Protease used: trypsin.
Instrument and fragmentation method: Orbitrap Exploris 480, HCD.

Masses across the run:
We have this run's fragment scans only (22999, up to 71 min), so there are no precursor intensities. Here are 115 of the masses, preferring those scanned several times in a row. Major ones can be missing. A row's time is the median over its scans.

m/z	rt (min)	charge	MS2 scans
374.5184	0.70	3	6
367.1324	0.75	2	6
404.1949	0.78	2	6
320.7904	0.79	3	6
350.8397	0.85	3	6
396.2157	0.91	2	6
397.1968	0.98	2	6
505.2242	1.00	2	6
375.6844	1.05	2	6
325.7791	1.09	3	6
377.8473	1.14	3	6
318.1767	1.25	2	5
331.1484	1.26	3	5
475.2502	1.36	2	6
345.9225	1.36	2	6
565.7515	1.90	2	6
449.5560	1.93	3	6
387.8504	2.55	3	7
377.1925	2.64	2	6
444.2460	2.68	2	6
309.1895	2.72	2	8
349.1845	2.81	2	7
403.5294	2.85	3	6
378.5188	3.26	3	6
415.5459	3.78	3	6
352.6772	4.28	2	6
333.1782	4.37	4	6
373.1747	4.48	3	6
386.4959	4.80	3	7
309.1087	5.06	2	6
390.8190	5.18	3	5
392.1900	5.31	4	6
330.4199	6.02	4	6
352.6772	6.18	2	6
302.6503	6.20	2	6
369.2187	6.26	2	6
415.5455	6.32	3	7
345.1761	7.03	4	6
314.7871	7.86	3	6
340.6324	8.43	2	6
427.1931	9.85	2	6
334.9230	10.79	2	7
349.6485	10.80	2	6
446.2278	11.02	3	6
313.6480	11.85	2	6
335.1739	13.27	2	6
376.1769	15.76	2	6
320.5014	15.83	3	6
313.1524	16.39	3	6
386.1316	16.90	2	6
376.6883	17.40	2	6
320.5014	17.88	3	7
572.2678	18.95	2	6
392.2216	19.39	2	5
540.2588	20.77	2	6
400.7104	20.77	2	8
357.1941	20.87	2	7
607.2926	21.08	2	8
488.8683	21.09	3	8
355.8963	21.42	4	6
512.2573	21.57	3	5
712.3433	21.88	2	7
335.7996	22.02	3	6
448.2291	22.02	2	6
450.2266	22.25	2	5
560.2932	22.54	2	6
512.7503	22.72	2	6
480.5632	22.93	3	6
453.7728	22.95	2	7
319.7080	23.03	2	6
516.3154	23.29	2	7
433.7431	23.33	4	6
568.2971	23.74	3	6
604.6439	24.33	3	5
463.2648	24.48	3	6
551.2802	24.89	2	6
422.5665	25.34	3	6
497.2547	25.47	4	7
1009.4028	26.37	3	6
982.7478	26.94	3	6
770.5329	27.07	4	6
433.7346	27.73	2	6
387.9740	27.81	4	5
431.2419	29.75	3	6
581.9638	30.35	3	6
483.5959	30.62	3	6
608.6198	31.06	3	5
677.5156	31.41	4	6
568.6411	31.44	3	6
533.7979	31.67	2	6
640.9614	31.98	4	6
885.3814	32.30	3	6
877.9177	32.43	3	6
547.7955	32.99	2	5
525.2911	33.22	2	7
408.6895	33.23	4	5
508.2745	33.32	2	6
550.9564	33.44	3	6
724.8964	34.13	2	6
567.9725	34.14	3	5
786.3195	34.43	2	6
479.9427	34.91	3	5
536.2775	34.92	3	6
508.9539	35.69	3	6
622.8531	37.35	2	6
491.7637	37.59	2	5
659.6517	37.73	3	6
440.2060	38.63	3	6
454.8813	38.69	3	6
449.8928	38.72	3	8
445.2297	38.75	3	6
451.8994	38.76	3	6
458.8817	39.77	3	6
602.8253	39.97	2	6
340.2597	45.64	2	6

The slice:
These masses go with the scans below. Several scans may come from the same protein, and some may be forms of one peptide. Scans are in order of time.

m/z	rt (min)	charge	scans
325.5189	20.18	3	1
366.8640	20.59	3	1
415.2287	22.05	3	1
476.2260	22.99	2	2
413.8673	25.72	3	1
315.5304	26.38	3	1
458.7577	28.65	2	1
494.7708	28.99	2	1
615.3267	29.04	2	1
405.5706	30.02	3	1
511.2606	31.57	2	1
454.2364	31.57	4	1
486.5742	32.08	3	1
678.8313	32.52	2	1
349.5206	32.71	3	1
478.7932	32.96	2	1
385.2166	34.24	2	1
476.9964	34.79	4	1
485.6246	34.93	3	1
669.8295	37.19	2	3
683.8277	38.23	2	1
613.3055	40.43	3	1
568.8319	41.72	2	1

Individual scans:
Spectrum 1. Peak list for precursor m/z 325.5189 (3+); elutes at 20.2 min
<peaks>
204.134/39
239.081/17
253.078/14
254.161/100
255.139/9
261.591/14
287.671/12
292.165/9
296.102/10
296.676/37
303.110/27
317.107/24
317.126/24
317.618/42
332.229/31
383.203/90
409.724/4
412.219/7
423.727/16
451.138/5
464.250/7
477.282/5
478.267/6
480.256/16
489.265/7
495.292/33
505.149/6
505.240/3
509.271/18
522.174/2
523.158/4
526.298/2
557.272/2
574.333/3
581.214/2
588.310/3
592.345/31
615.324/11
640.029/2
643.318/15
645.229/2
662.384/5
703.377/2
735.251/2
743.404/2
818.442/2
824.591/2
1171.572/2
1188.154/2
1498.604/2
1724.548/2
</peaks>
Matches:
#1 RPEPYKGK: high, 99%
What each peak is: 204.13: y2, 332.23: y3, 495.29: y4, 592.35: y5, 296.68: y5++, 818.44: y7, 409.72: y7++, 254.16: b2, 383.20: b3, 480.26: b4, 643.32: b5, 477.28: y4-H2O, 478.27: y4-NH3, 703.38: y6-H2O, 615.32: a5, 292.17: internal YK

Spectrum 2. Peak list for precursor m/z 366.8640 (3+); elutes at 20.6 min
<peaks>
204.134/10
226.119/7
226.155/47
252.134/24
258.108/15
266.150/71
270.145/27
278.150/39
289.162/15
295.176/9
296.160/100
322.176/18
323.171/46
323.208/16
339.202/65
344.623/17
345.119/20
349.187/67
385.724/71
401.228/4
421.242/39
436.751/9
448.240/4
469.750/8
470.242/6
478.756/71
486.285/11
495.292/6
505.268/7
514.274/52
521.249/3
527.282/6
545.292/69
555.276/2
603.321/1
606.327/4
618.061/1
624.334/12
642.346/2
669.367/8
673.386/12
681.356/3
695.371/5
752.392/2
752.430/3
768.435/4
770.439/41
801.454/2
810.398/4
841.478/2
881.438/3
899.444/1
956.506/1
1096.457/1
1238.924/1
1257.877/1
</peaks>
Matches:
#1 AADAPKPTAEK: high, 99%
What each peak is: 448.24: y4, 545.29: y5, 673.39: y6, 770.44: y7, 385.72: y7++, 841.48: y8, 421.24: y8++, 956.51: y9, 478.76: y9++, 514.27: y10++, 258.11: b3, 752.39: b8, 527.28: y5-H2O, 752.43: y7-H2O, 469.75: y9-H2O++, 470.24: y9-NH3++, 505.27: y10-H2O++, 252.13: internal PTA-H2O, 270.15: internal PTA, 323.21: internal PKP, 495.29: internal PKPTA, 624.33: internal PKPTAE

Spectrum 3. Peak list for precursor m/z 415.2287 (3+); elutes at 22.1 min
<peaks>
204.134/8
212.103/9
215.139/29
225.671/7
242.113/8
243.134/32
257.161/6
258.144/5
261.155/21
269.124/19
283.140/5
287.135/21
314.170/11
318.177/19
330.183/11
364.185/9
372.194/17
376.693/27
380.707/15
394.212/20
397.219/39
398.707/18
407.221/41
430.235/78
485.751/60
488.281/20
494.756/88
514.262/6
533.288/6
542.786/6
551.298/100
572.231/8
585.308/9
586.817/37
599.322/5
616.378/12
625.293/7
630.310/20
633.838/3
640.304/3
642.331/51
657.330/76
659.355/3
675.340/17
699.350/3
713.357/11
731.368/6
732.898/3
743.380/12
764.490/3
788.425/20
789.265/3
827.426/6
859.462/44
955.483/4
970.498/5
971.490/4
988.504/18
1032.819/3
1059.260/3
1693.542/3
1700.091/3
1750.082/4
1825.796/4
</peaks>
Matches:
#1 AAIEAGDKAAAQK: high, 99%
What each peak is: 488.28: y5, 616.38: y6, 788.43: y8, 859.46: y9, 430.24: y9++, 988.50: y10, 494.76: y10++, 551.30: y11++, 586.82: y12++, 827.43: b9, 257.16: y2-H2O, 258.14: y2-NH3, 970.50: y10-H2O, 485.75: y10-H2O++, 542.79: y11-NH3++, 215.14: internal IE-CO, 243.13: internal IE, 314.17: internal AIE

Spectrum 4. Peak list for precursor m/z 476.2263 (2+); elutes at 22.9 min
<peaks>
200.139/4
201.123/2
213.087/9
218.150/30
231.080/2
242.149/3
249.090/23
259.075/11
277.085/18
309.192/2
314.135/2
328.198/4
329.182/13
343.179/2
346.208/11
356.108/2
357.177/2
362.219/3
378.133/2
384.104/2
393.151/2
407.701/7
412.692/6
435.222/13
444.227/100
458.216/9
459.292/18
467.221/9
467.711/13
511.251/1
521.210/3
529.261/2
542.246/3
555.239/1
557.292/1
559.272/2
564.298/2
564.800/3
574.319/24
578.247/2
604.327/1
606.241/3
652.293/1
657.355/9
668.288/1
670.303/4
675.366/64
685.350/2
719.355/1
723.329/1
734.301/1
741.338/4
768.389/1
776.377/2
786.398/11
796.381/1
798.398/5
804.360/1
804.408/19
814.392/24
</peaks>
Matches:
#1 M[Oxidation]ETDLQAK: high, 99%
What each peak is: 218.15: y2, 346.21: y3, 459.29: y4, 574.32: y5, 675.37: y6, 804.41: y7, 277.09: b2, 378.13: b3, 606.24: b5, 734.30: b6, 200.14: y2-H2O, 201.12: y2-NH3, 328.20: y3-H2O, 329.18: y3-NH3, 557.29: y5-NH3, 657.36: y6-H2O, 786.40: y7-H2O, 213.09: b2-CH4SO, 259.08: b2-H2O, 314.14: b3-CH4SO, 542.25: b5-CH4SO, 670.30: b6-CH4SO, 741.34: b7-CH4SO, 249.09: a2, 578.25: a5, 444.23: precursor-CH4SO++, 467.22: precursor-H2O++, 467.71: precursor-NH3++, 242.15: internal LQ, 357.18: internal DLQ

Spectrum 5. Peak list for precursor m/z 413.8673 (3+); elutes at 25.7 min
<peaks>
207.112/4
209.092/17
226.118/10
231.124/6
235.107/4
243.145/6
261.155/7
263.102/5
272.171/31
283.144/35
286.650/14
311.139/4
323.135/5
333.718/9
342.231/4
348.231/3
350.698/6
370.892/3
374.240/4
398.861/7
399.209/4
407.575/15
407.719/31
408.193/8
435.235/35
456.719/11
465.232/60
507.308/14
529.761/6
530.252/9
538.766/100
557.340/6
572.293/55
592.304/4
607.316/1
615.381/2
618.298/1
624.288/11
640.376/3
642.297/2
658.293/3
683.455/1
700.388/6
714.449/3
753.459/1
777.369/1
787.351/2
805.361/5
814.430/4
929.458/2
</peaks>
Matches:
#1 YFDNKHYPR: high, 99%
What each peak is: 272.17: y2, 435.24: y3, 572.29: y4, 286.65: y4++, 700.39: y5, 350.70: y5++, 814.43: y6, 407.72: y6++, 929.46: y7, 465.23: y7++, 538.77: y8++, 311.14: b2, 805.36: b6, 399.21: y6-NH3++, 456.72: y7-NH3++, 529.76: y8-H2O++, 530.25: y8-NH3++, 787.35: b6-H2O, 283.14: a2, 777.37: a6, 408.19: precursor-NH3+++, 235.11: internal FD-CO, 243.15: internal NK, 263.10: internal FD

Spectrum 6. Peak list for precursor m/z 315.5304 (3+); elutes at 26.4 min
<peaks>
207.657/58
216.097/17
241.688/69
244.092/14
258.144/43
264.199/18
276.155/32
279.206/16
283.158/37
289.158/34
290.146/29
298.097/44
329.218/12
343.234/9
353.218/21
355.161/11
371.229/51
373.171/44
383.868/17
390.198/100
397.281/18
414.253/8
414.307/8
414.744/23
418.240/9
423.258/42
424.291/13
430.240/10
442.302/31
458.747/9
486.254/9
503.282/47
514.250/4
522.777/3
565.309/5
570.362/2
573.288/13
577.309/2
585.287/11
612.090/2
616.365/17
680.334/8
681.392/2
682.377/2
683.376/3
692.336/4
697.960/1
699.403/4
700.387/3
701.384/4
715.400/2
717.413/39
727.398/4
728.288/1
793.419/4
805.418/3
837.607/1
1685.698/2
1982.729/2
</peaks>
Matches:
#1 VKTLLNEK: high, 99%
What each peak is: 276.16: y2, 390.20: y3, 503.28: y4, 616.37: y5, 717.41: y6, 423.26: y7++, 329.22: b3, 442.30: b4, 258.14: y2-H2O, 373.17: y3-NH3, 486.25: y4-NH3, 699.40: y6-H2O, 700.39: y6-NH3, 414.25: y7-H2O++, 414.74: y7-NH3++, 424.29: b4-H2O, 414.31: a4, 216.10: internal NE-CO, 244.09: internal NE, 343.23: internal KTL

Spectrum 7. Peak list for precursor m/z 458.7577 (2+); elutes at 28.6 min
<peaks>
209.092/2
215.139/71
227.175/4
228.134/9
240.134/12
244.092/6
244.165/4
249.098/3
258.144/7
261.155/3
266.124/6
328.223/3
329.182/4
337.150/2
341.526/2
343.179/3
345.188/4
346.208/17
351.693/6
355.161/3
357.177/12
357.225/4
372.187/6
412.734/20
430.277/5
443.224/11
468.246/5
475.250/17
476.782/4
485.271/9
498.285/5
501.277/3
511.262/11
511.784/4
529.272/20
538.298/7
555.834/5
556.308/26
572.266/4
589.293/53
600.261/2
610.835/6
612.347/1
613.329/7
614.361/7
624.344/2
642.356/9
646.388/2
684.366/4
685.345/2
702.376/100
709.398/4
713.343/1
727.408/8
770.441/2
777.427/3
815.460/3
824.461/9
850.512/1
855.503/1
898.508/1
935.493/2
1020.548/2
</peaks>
Matches:
#1 TLLNEKAGA: high, 99%
What each peak is: 346.21: y4, 475.25: y5, 589.29: y6, 702.38: y7, 351.69: y7++, 815.46: y8, 215.14: b2, 328.22: b3, 770.44: b7, 329.18: y4-NH3, 572.27: y6-NH3, 684.37: y7-H2O, 685.35: y7-NH3, 343.18: y7-NH3++, 227.18: internal LL, 228.13: internal LN, 240.13: internal EK-H2O, 244.09: internal NE, 258.14: internal EK, 357.18: internal LNE, 372.19: internal NEK, 443.22: internal NEKA, 485.27: internal LNEK

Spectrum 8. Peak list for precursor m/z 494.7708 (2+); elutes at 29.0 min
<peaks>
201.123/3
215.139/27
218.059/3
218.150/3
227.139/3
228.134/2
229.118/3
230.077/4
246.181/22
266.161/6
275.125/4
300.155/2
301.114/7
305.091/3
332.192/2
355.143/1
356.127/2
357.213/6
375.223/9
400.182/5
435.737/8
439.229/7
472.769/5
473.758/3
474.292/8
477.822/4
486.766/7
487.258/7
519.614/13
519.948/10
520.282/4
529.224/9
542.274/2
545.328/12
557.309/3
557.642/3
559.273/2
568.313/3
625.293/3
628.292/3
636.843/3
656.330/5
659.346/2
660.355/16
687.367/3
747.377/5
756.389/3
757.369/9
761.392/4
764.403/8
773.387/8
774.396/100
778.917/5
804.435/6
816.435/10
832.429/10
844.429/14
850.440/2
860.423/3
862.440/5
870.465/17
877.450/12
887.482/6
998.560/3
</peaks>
Matches:
#1 TLNDAVEVK: high, 99%
What each peak is: 246.18: y2, 375.22: y3, 474.29: y4, 545.33: y5, 660.36: y6, 774.40: y7, 887.48: y8, 215.14: b2, 357.21: y3-H2O, 756.39: y7-H2O, 757.37: y7-NH3, 201.12: internal VE-CO, 228.13: internal LN, 229.12: internal VE, 230.08: internal ND, 300.16: internal AVE, 301.11: internal NDA, 400.18: internal NDAV

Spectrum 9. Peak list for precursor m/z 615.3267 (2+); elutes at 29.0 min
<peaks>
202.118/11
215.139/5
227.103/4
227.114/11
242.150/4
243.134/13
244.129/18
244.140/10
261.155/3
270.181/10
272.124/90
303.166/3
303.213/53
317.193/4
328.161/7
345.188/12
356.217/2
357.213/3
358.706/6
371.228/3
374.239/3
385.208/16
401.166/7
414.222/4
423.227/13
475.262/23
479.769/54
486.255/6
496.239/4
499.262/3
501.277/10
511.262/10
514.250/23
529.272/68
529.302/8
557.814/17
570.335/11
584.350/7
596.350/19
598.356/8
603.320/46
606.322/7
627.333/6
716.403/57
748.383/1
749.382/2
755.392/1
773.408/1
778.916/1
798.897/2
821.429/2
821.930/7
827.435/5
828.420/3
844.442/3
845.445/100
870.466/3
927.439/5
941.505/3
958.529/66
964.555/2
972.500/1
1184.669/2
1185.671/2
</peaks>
Matches:
#1 DGVIEIQGDKR: high, 99%
What each peak is: 303.21: y2, 475.26: y4, 603.32: y5, 716.40: y6, 358.71: y6++, 845.45: y7, 423.23: y7++, 958.53: y8, 479.77: y8++, 529.30: y9++, 557.81: y10++, 272.12: b3, 385.21: b4, 514.25: b5, 627.33: b6, 755.39: b7, 927.44: b9, 827.44: y7-H2O, 828.42: y7-NH3, 414.22: y7-H2O++, 941.51: y8-NH3, 496.24: b5-H2O, 244.13: a3, 357.21: a4, 486.26: a5, 606.32: precursor-H2O++, 215.14: internal IE-CO, 242.15: internal IQ, 243.13: internal IE, 270.18: internal GVI, 356.22: internal IEI

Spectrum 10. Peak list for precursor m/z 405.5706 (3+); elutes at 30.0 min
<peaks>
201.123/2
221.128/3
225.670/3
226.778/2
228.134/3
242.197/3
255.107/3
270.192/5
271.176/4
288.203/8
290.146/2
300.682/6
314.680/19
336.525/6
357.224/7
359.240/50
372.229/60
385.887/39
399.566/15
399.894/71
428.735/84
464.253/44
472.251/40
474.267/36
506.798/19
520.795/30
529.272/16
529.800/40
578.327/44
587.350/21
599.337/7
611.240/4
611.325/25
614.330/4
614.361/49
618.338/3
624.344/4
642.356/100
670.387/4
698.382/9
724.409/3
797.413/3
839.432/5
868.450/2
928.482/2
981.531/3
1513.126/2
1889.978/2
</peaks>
Matches:
#1 RLSDRLDAIR: high, 99%
What each peak is: 288.20: y2, 359.24: y3, 474.27: y4, 587.35: y5, 372.23: y6++, 529.80: y9++, 270.19: b2, 357.22: b3, 472.25: b4, 314.68: b5++, 428.74: b7++, 464.25: b8++, 520.80: b9++, 271.18: y2-NH3, 928.48: y8-NH3, 611.33: b5-NH3, 724.41: b6-NH3, 839.43: b7-NH3, 242.20: a2, 399.57: precursor-H2O+++, 399.89: precursor-NH3+++, 201.12: internal LS

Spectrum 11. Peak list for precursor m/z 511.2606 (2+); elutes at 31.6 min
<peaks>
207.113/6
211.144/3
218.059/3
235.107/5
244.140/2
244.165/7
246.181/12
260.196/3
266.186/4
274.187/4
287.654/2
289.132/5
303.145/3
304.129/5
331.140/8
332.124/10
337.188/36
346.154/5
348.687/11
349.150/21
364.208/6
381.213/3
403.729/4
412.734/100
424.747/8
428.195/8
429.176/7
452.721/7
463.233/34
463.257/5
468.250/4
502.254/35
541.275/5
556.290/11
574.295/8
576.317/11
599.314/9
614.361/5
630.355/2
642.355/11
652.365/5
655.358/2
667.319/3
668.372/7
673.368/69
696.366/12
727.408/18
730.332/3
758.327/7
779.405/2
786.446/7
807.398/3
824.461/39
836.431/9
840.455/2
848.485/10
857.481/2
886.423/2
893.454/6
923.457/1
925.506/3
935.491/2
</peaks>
Matches:
#1 QGYPIGC[Carbamidomethyl]KV: high, 99%
What each peak is: 246.18: y2, 463.23: y4, 576.32: y5, 673.37: y6, 337.19: y6++, 836.43: y7, 893.45: y8, 349.15: b3, 452.72: b8++, 331.14: b3-H2O, 332.12: b3-NH3, 428.20: b4-H2O, 429.18: b4-NH3, 541.28: b5-H2O, 758.33: b7-H2O, 886.42: b8-H2O, 502.25: precursor-H2O++, 211.14: internal PI, 218.06: internal GC[Carbamidomethyl], 289.13: internal C[Carbamidomethyl]K, 346.15: internal GC[Carbamidomethyl]K, 556.29: internal PIGC[Carbamidomethyl]K

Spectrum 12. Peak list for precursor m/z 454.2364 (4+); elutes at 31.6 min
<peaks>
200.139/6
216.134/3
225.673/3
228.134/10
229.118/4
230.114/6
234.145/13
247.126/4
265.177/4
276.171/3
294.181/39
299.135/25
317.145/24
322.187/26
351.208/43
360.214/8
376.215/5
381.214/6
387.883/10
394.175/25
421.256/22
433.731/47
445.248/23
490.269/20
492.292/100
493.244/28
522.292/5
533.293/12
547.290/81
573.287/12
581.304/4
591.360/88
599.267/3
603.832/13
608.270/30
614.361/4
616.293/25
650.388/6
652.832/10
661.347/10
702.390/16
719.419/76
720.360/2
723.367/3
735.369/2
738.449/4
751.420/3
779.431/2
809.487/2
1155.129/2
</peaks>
Matches:
#1 IRSTVGHDLNLDVC[Carbamidomethyl]SK: high, 99%
What each peak is: 234.15: y2, 394.18: y3, 493.24: y4, 247.13: y4++, 608.27: y5, 614.36: b6, 751.42: b7, 376.22: b7++, 433.73: b8++, 490.27: b9++, 547.29: b10++, 603.83: b11++, 661.35: b12++, 216.13: y2-H2O, 652.83: b12-NH3++

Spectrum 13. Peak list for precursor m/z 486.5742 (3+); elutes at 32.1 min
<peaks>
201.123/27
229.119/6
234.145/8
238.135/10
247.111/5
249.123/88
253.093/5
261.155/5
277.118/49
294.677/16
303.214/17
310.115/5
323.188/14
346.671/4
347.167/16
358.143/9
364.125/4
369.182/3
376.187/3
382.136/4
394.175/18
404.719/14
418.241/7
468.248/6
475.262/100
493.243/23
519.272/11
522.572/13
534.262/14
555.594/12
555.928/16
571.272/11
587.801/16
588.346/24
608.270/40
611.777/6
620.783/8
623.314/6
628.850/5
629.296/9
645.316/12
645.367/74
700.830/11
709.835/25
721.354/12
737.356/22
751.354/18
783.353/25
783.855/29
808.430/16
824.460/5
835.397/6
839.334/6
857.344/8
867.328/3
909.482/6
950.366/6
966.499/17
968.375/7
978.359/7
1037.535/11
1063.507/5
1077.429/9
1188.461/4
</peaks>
Compared with scan 12, this peptide measures about 356.22 Da lighter. The peaks in common include that scan's y2, y3, y4 and y5. Shifted by that mass, divided by the ion's charge: scan 12's b10++ to 369.18 (b7++ here).
Matches:
#1 TVGHDLNLDVC[Carbamidomethyl]SK: high, 99%
What each peak is: 234.15: y2, 394.18: y3, 493.24: y4, 608.27: y5, 721.35: y6, 835.40: y7, 1063.51: y9, 629.30: y11++, 201.12: b2, 623.31: b6, 737.36: b7, 369.18: b7++, 620.78: y11-NH3++

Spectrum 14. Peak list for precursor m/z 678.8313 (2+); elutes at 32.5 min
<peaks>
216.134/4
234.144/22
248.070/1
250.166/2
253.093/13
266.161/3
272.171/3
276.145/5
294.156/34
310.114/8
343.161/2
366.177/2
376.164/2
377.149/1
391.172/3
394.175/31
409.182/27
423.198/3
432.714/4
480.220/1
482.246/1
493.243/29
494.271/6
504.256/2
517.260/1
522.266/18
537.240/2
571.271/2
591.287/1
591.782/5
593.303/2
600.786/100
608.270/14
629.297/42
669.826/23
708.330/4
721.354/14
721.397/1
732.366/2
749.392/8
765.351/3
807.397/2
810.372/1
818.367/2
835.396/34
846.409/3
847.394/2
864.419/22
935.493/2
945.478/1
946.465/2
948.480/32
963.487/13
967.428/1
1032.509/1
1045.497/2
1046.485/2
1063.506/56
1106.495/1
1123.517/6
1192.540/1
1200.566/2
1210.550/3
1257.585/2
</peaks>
Against scan 13, this peptide measures about 101.05 Da lighter. Recurring here: that scan's y2, y3, y4, y5, y6, y7, y9 and y11++. Moved by the same mass: scan 13's b6 to 522.27 (b5 here).
Matches:
#1 VGHDLNLDVC[Carbamidomethyl]SK: high, 99%
What each peak is: 234.14: y2, 394.18: y3, 493.24: y4, 608.27: y5, 721.35: y6, 835.40: y7, 948.48: y8, 1063.51: y9, 1200.57: y10, 600.79: y10++, 1257.59: y11, 629.30: y11++, 294.16: b3, 409.18: b4, 522.27: b5, 749.39: b7, 864.42: b8, 432.71: b8++, 963.49: b9, 482.25: b9++, 1123.52: b10, 1210.55: b11, 216.13: y2-H2O, 376.16: y3-H2O, 377.15: y3-NH3, 818.37: y7-NH3, 1045.50: y9-H2O, 1046.49: y9-NH3, 591.78: y10-H2O++, 276.15: b3-H2O, 391.17: b4-H2O, 504.26: b5-H2O, 732.37: b7-NH3, 846.41: b8-H2O, 847.39: b8-NH3, 945.48: b9-H2O, 946.47: b9-NH3, 1106.50: b10-NH3, 1192.54: b11-H2O, 266.16: a3, 494.27: a5, 721.40: a7, 935.49: a9, 669.83: precursor-H2O++, 248.07: internal C[Carbamidomethyl]S, 253.09: internal HD, 310.11: internal GHD, 343.16: internal DLN, 366.18: internal HDL, 423.20: internal GHDL, 480.22: internal HDLN

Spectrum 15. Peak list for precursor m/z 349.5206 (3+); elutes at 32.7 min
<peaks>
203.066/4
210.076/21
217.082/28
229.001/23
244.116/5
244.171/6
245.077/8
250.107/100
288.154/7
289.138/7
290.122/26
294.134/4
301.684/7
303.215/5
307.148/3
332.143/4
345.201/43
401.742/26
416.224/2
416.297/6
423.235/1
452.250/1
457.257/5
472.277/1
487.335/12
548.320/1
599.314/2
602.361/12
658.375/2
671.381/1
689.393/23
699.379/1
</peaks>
Matches:
#1 DELSDALKR: high, 99%
What each peak is: 303.22: y2, 416.30: y3, 487.34: y4, 244.17: y4++, 602.36: y5, 301.68: y5++, 689.39: y6, 345.20: y6++, 401.74: y7++, 245.08: b2, 671.38: y6-H2O, 457.26: y8-H2O++, 217.08: a2, 203.07: internal SD

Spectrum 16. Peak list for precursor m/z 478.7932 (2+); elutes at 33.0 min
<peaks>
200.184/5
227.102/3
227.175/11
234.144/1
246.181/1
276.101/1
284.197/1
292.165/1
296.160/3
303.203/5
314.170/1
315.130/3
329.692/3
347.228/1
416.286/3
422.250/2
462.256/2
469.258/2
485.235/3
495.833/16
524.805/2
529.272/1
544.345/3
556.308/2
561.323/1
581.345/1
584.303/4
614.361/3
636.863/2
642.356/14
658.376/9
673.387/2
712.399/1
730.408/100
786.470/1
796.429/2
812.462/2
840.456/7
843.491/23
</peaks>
Matches:
#1 IIGEQLGVK: high, 99%
What each peak is: 246.18: y2, 303.20: y3, 416.29: y4, 544.35: y5, 673.39: y6, 730.41: y7, 843.49: y8, 422.25: y8++, 227.18: b2, 284.20: b3, 712.40: y7-H2O, 315.13: internal GEQ

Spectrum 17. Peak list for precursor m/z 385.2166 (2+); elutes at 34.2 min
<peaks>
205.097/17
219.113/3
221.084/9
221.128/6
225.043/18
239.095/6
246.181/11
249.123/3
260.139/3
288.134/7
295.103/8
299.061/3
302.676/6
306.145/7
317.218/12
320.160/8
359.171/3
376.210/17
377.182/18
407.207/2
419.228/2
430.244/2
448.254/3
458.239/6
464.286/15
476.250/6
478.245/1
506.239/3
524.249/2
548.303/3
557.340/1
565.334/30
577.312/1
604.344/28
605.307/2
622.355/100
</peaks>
Matches:
#1 FGTFAVK: high, 99%
What each peak is: 246.18: y2, 317.22: y3, 464.29: y4, 565.33: y5, 622.36: y6, 205.10: b2, 306.15: b3, 524.25: b5, 548.30: y5-NH3, 604.34: y6-H2O, 302.68: y6-H2O++, 288.13: b3-H2O, 506.24: b5-H2O, 605.31: b6-H2O, 376.21: precursor-H2O++, 219.11: internal FA, 221.13: internal TF-CO, 249.12: internal TF, 320.16: internal TFA, 377.18: internal GTFA, 419.23: internal TFAV

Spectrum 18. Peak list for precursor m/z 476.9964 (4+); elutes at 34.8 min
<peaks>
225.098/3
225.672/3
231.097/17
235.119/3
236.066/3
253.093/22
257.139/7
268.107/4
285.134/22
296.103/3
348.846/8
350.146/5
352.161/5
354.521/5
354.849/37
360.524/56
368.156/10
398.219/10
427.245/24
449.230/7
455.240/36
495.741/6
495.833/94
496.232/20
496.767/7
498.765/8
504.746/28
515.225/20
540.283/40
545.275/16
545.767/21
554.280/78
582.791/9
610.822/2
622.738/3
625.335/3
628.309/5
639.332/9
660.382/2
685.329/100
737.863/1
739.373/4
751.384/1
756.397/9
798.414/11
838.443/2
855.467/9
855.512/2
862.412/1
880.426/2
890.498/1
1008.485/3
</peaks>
Matches:
#1 DHVRKDEQVIGIFHPD: high, 99%
What each peak is: 231.10: y2, 368.16: y3, 515.23: y4, 628.31: y5, 685.33: y6, 798.41: y7, 253.09: b2, 352.16: b3, 751.38: b6, 880.43: b7, 1008.49: b8, 504.75: b8++, 554.28: b9++, 610.82: b10++, 639.33: b11++, 350.15: y3-H2O, 862.41: b7-H2O, 495.74: b8-H2O++, 496.23: b8-NH3++, 545.28: b9-H2O++, 545.77: b9-NH3++, 225.10: a2, 235.12: internal HP, 257.14: internal FH-CO, 285.13: internal FH, 398.22: internal IFH, 455.24: internal GIFH

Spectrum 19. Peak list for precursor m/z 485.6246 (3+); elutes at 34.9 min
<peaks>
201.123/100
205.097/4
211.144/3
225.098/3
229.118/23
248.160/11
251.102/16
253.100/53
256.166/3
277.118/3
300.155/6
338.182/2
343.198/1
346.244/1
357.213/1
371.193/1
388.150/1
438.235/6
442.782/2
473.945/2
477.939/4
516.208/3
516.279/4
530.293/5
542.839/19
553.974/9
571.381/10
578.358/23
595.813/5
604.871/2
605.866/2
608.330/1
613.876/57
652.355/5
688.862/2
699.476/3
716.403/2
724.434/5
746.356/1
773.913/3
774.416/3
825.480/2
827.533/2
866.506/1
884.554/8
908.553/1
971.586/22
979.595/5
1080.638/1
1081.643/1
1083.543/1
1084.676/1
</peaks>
Matches:
#1 DLAAISGQKPLITK: high, 99%
What each peak is: 248.16: y2, 571.38: y5, 699.48: y6, 827.53: y7, 884.55: y8, 442.78: y8++, 971.59: y9, 1084.68: y10, 542.84: y10++, 578.36: y11++, 613.88: y12++, 229.12: b2, 300.16: b3, 371.19: b4, 604.87: y12-H2O++, 201.12: a2, 343.20: a4, 211.14: internal PL, 256.17: internal LAA

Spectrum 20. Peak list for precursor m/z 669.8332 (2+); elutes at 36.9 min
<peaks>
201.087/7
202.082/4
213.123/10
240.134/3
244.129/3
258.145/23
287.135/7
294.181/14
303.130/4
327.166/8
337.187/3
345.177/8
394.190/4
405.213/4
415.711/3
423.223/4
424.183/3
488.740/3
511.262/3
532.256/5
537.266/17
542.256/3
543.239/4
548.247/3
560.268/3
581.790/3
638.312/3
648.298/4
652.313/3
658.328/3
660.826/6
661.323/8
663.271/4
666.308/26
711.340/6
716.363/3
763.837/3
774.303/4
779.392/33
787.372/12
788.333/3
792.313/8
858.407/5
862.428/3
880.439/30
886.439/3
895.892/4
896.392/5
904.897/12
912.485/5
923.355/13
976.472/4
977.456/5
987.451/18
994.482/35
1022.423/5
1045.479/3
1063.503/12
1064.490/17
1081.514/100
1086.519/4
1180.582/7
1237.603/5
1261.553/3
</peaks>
Matches:
#1 TGVSNTLENEFK: high, 99%
What each peak is: 294.18: y2, 423.22: y3, 537.27: y4, 666.31: y5, 779.39: y6, 880.44: y7, 994.48: y8, 1081.51: y9, 1180.58: y10, 1237.60: y11, 258.15: b3, 345.18: b4, 560.27: b6, 1045.48: b10, 405.21: y3-H2O, 648.30: y5-H2O, 862.43: y7-H2O, 976.47: y8-H2O, 977.46: y8-NH3, 488.74: y8-H2O++, 1063.50: y9-H2O, 1064.49: y9-NH3, 532.26: y9-H2O++, 581.79: y10-H2O++, 240.13: b3-H2O, 327.17: b4-H2O, 542.26: b6-H2O, 543.24: b6-NH3, 660.83: precursor-H2O++, 661.32: precursor-NH3++, 202.08: internal SN, 244.13: internal GVS, 303.13: internal SNT

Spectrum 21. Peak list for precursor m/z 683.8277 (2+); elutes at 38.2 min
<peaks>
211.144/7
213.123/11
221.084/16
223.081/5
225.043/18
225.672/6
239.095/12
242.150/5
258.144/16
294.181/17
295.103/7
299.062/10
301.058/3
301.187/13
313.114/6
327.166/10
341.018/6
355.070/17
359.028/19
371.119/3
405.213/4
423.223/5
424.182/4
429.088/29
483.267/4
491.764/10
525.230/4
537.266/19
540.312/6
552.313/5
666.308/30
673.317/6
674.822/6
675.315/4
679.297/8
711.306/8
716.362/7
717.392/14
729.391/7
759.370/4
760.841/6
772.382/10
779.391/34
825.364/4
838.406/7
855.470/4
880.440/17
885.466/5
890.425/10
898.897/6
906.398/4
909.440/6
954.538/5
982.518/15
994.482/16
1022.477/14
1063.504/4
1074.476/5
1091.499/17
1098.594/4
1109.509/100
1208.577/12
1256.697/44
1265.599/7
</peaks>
Against scan 20, this peptide measures about 27.99 Da heavier. Recurring here: scan 20's b3, y2, y3, y4, y5, y6, y7 and y8. Moved by the same mass: that scan's y9 to 1109.51, y10 to 1208.58, y11 to 1265.60.
Matches:
#1 TGVS[Formyl]NTLENEFK: low, 60%
#2 TGVSNT[Formyl]LENEFK: very low, 20%
#3 anything else: very low, 20%
Too few site-determining ions to place the modification firmly.
What each peak is for the leading candidate: 294.18: y2, 423.22: y3, 537.27: y4, 666.31: y5, 779.39: y6, 880.44: y7, 994.48: y8, 1109.51: y9, 1208.58: y10, 1265.60: y11, 258.14: b3, 405.21: y3-H2O, 1091.50: y9-H2O, 674.82: precursor-H2O++, 675.32: precursor-NH3++

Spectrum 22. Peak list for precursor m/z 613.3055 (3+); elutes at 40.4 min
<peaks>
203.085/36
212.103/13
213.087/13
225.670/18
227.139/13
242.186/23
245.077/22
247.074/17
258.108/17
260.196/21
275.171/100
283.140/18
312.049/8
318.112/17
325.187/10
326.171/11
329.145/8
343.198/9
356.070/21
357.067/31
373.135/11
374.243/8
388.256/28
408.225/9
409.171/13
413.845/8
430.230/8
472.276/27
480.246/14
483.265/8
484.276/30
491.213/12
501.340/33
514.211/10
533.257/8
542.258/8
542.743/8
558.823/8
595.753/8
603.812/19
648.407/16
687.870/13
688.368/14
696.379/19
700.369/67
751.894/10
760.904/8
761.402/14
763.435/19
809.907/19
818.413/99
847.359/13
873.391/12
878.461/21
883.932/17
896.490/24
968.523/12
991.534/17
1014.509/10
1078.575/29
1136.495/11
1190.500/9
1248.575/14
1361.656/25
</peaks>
Matches:
#1 AMDEQGKSLDDFLIKQ: high, 99%
What each peak is: 275.17: y2, 388.26: y3, 501.34: y4, 648.41: y5, 763.44: y6, 878.46: y7, 1078.58: y9, 696.38: y12++, 760.90: y13++, 818.41: y14++, 883.93: y15++, 203.09: b2, 318.11: b3, 847.36: b8, 1190.50: b11, 595.75: b11++, 687.87: y12-NH3++, 751.89: y13-H2O++, 809.91: y14-NH3++, 242.19: internal IK, 245.08: internal DE, 247.07: internal MD, 258.11: internal EQ, 373.14: internal DEQ, 374.24: internal FLI, 491.21: internal LDDF, 688.37: y12-NH3++ isotope, 761.40: y13++ isotope

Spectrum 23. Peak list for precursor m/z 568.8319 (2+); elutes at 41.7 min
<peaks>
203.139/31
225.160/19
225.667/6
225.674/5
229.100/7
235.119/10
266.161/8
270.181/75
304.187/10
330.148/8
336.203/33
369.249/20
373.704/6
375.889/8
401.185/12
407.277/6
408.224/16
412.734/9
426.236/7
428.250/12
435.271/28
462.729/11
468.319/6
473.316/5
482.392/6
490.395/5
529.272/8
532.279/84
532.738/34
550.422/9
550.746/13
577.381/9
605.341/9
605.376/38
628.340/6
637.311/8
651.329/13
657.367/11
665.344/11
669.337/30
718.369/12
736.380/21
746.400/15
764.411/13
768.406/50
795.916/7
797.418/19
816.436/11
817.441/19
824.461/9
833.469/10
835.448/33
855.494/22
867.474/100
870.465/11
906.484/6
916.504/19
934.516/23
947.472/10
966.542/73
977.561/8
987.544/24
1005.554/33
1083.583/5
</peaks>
Matches:
#1 GLVVVHPMTAL: fairly high, 90%
What each peak is: 203.14: y2, 304.19: y3, 532.28: y5, 669.34: y6, 768.41: y7, 867.47: y8, 966.54: y9, 270.18: b3, 369.25: b4, 468.32: b5, 605.38: b6, 833.47: b8, 934.52: b9, 1005.55: b10, 651.33: y6-H2O, 916.50: b9-H2O, 987.54: b10-H2O, 577.38: a6, 977.56: a10, 229.10: internal PM, 235.12: internal HP, 330.15: internal PMT, 336.20: internal VVH, 401.19: internal PMTA, 435.27: internal VVVH

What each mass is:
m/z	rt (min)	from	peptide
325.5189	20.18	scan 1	RPEPYKGK
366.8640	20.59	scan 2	AADAPKPTAEK
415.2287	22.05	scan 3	AAIEAGDKAAAQK
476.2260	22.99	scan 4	M[Oxidation]ETDLQAK
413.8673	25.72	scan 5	YFDNKHYPR
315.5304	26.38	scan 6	VKTLLNEK
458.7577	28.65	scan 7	TLLNEKAGA
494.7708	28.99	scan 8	TLNDAVEVK
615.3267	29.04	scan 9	DGVIEIQGDKR
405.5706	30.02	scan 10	RLSDRLDAIR
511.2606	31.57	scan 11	QGYPIGC[Carbamidomethyl]KV
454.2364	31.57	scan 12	IRSTVGHDLNLDVC[Carbamidomethyl]SK
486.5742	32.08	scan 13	TVGHDLNLDVC[Carbamidomethyl]SK
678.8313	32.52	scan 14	VGHDLNLDVC[Carbamidomethyl]SK
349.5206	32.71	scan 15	DELSDALKR
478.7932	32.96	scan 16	IIGEQLGVK
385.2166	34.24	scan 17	FGTFAVK
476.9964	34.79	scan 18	DHVRKDEQVIGIFHPD
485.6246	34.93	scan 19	DLAAISGQKPLITK
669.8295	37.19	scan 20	TGVSNTLENEFK
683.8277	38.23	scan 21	TGVS[Formyl]NTLENEFK (uncertain)
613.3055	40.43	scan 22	AMDEQGKSLDDFLIKQ
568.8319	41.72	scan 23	GLVVVHPMTAL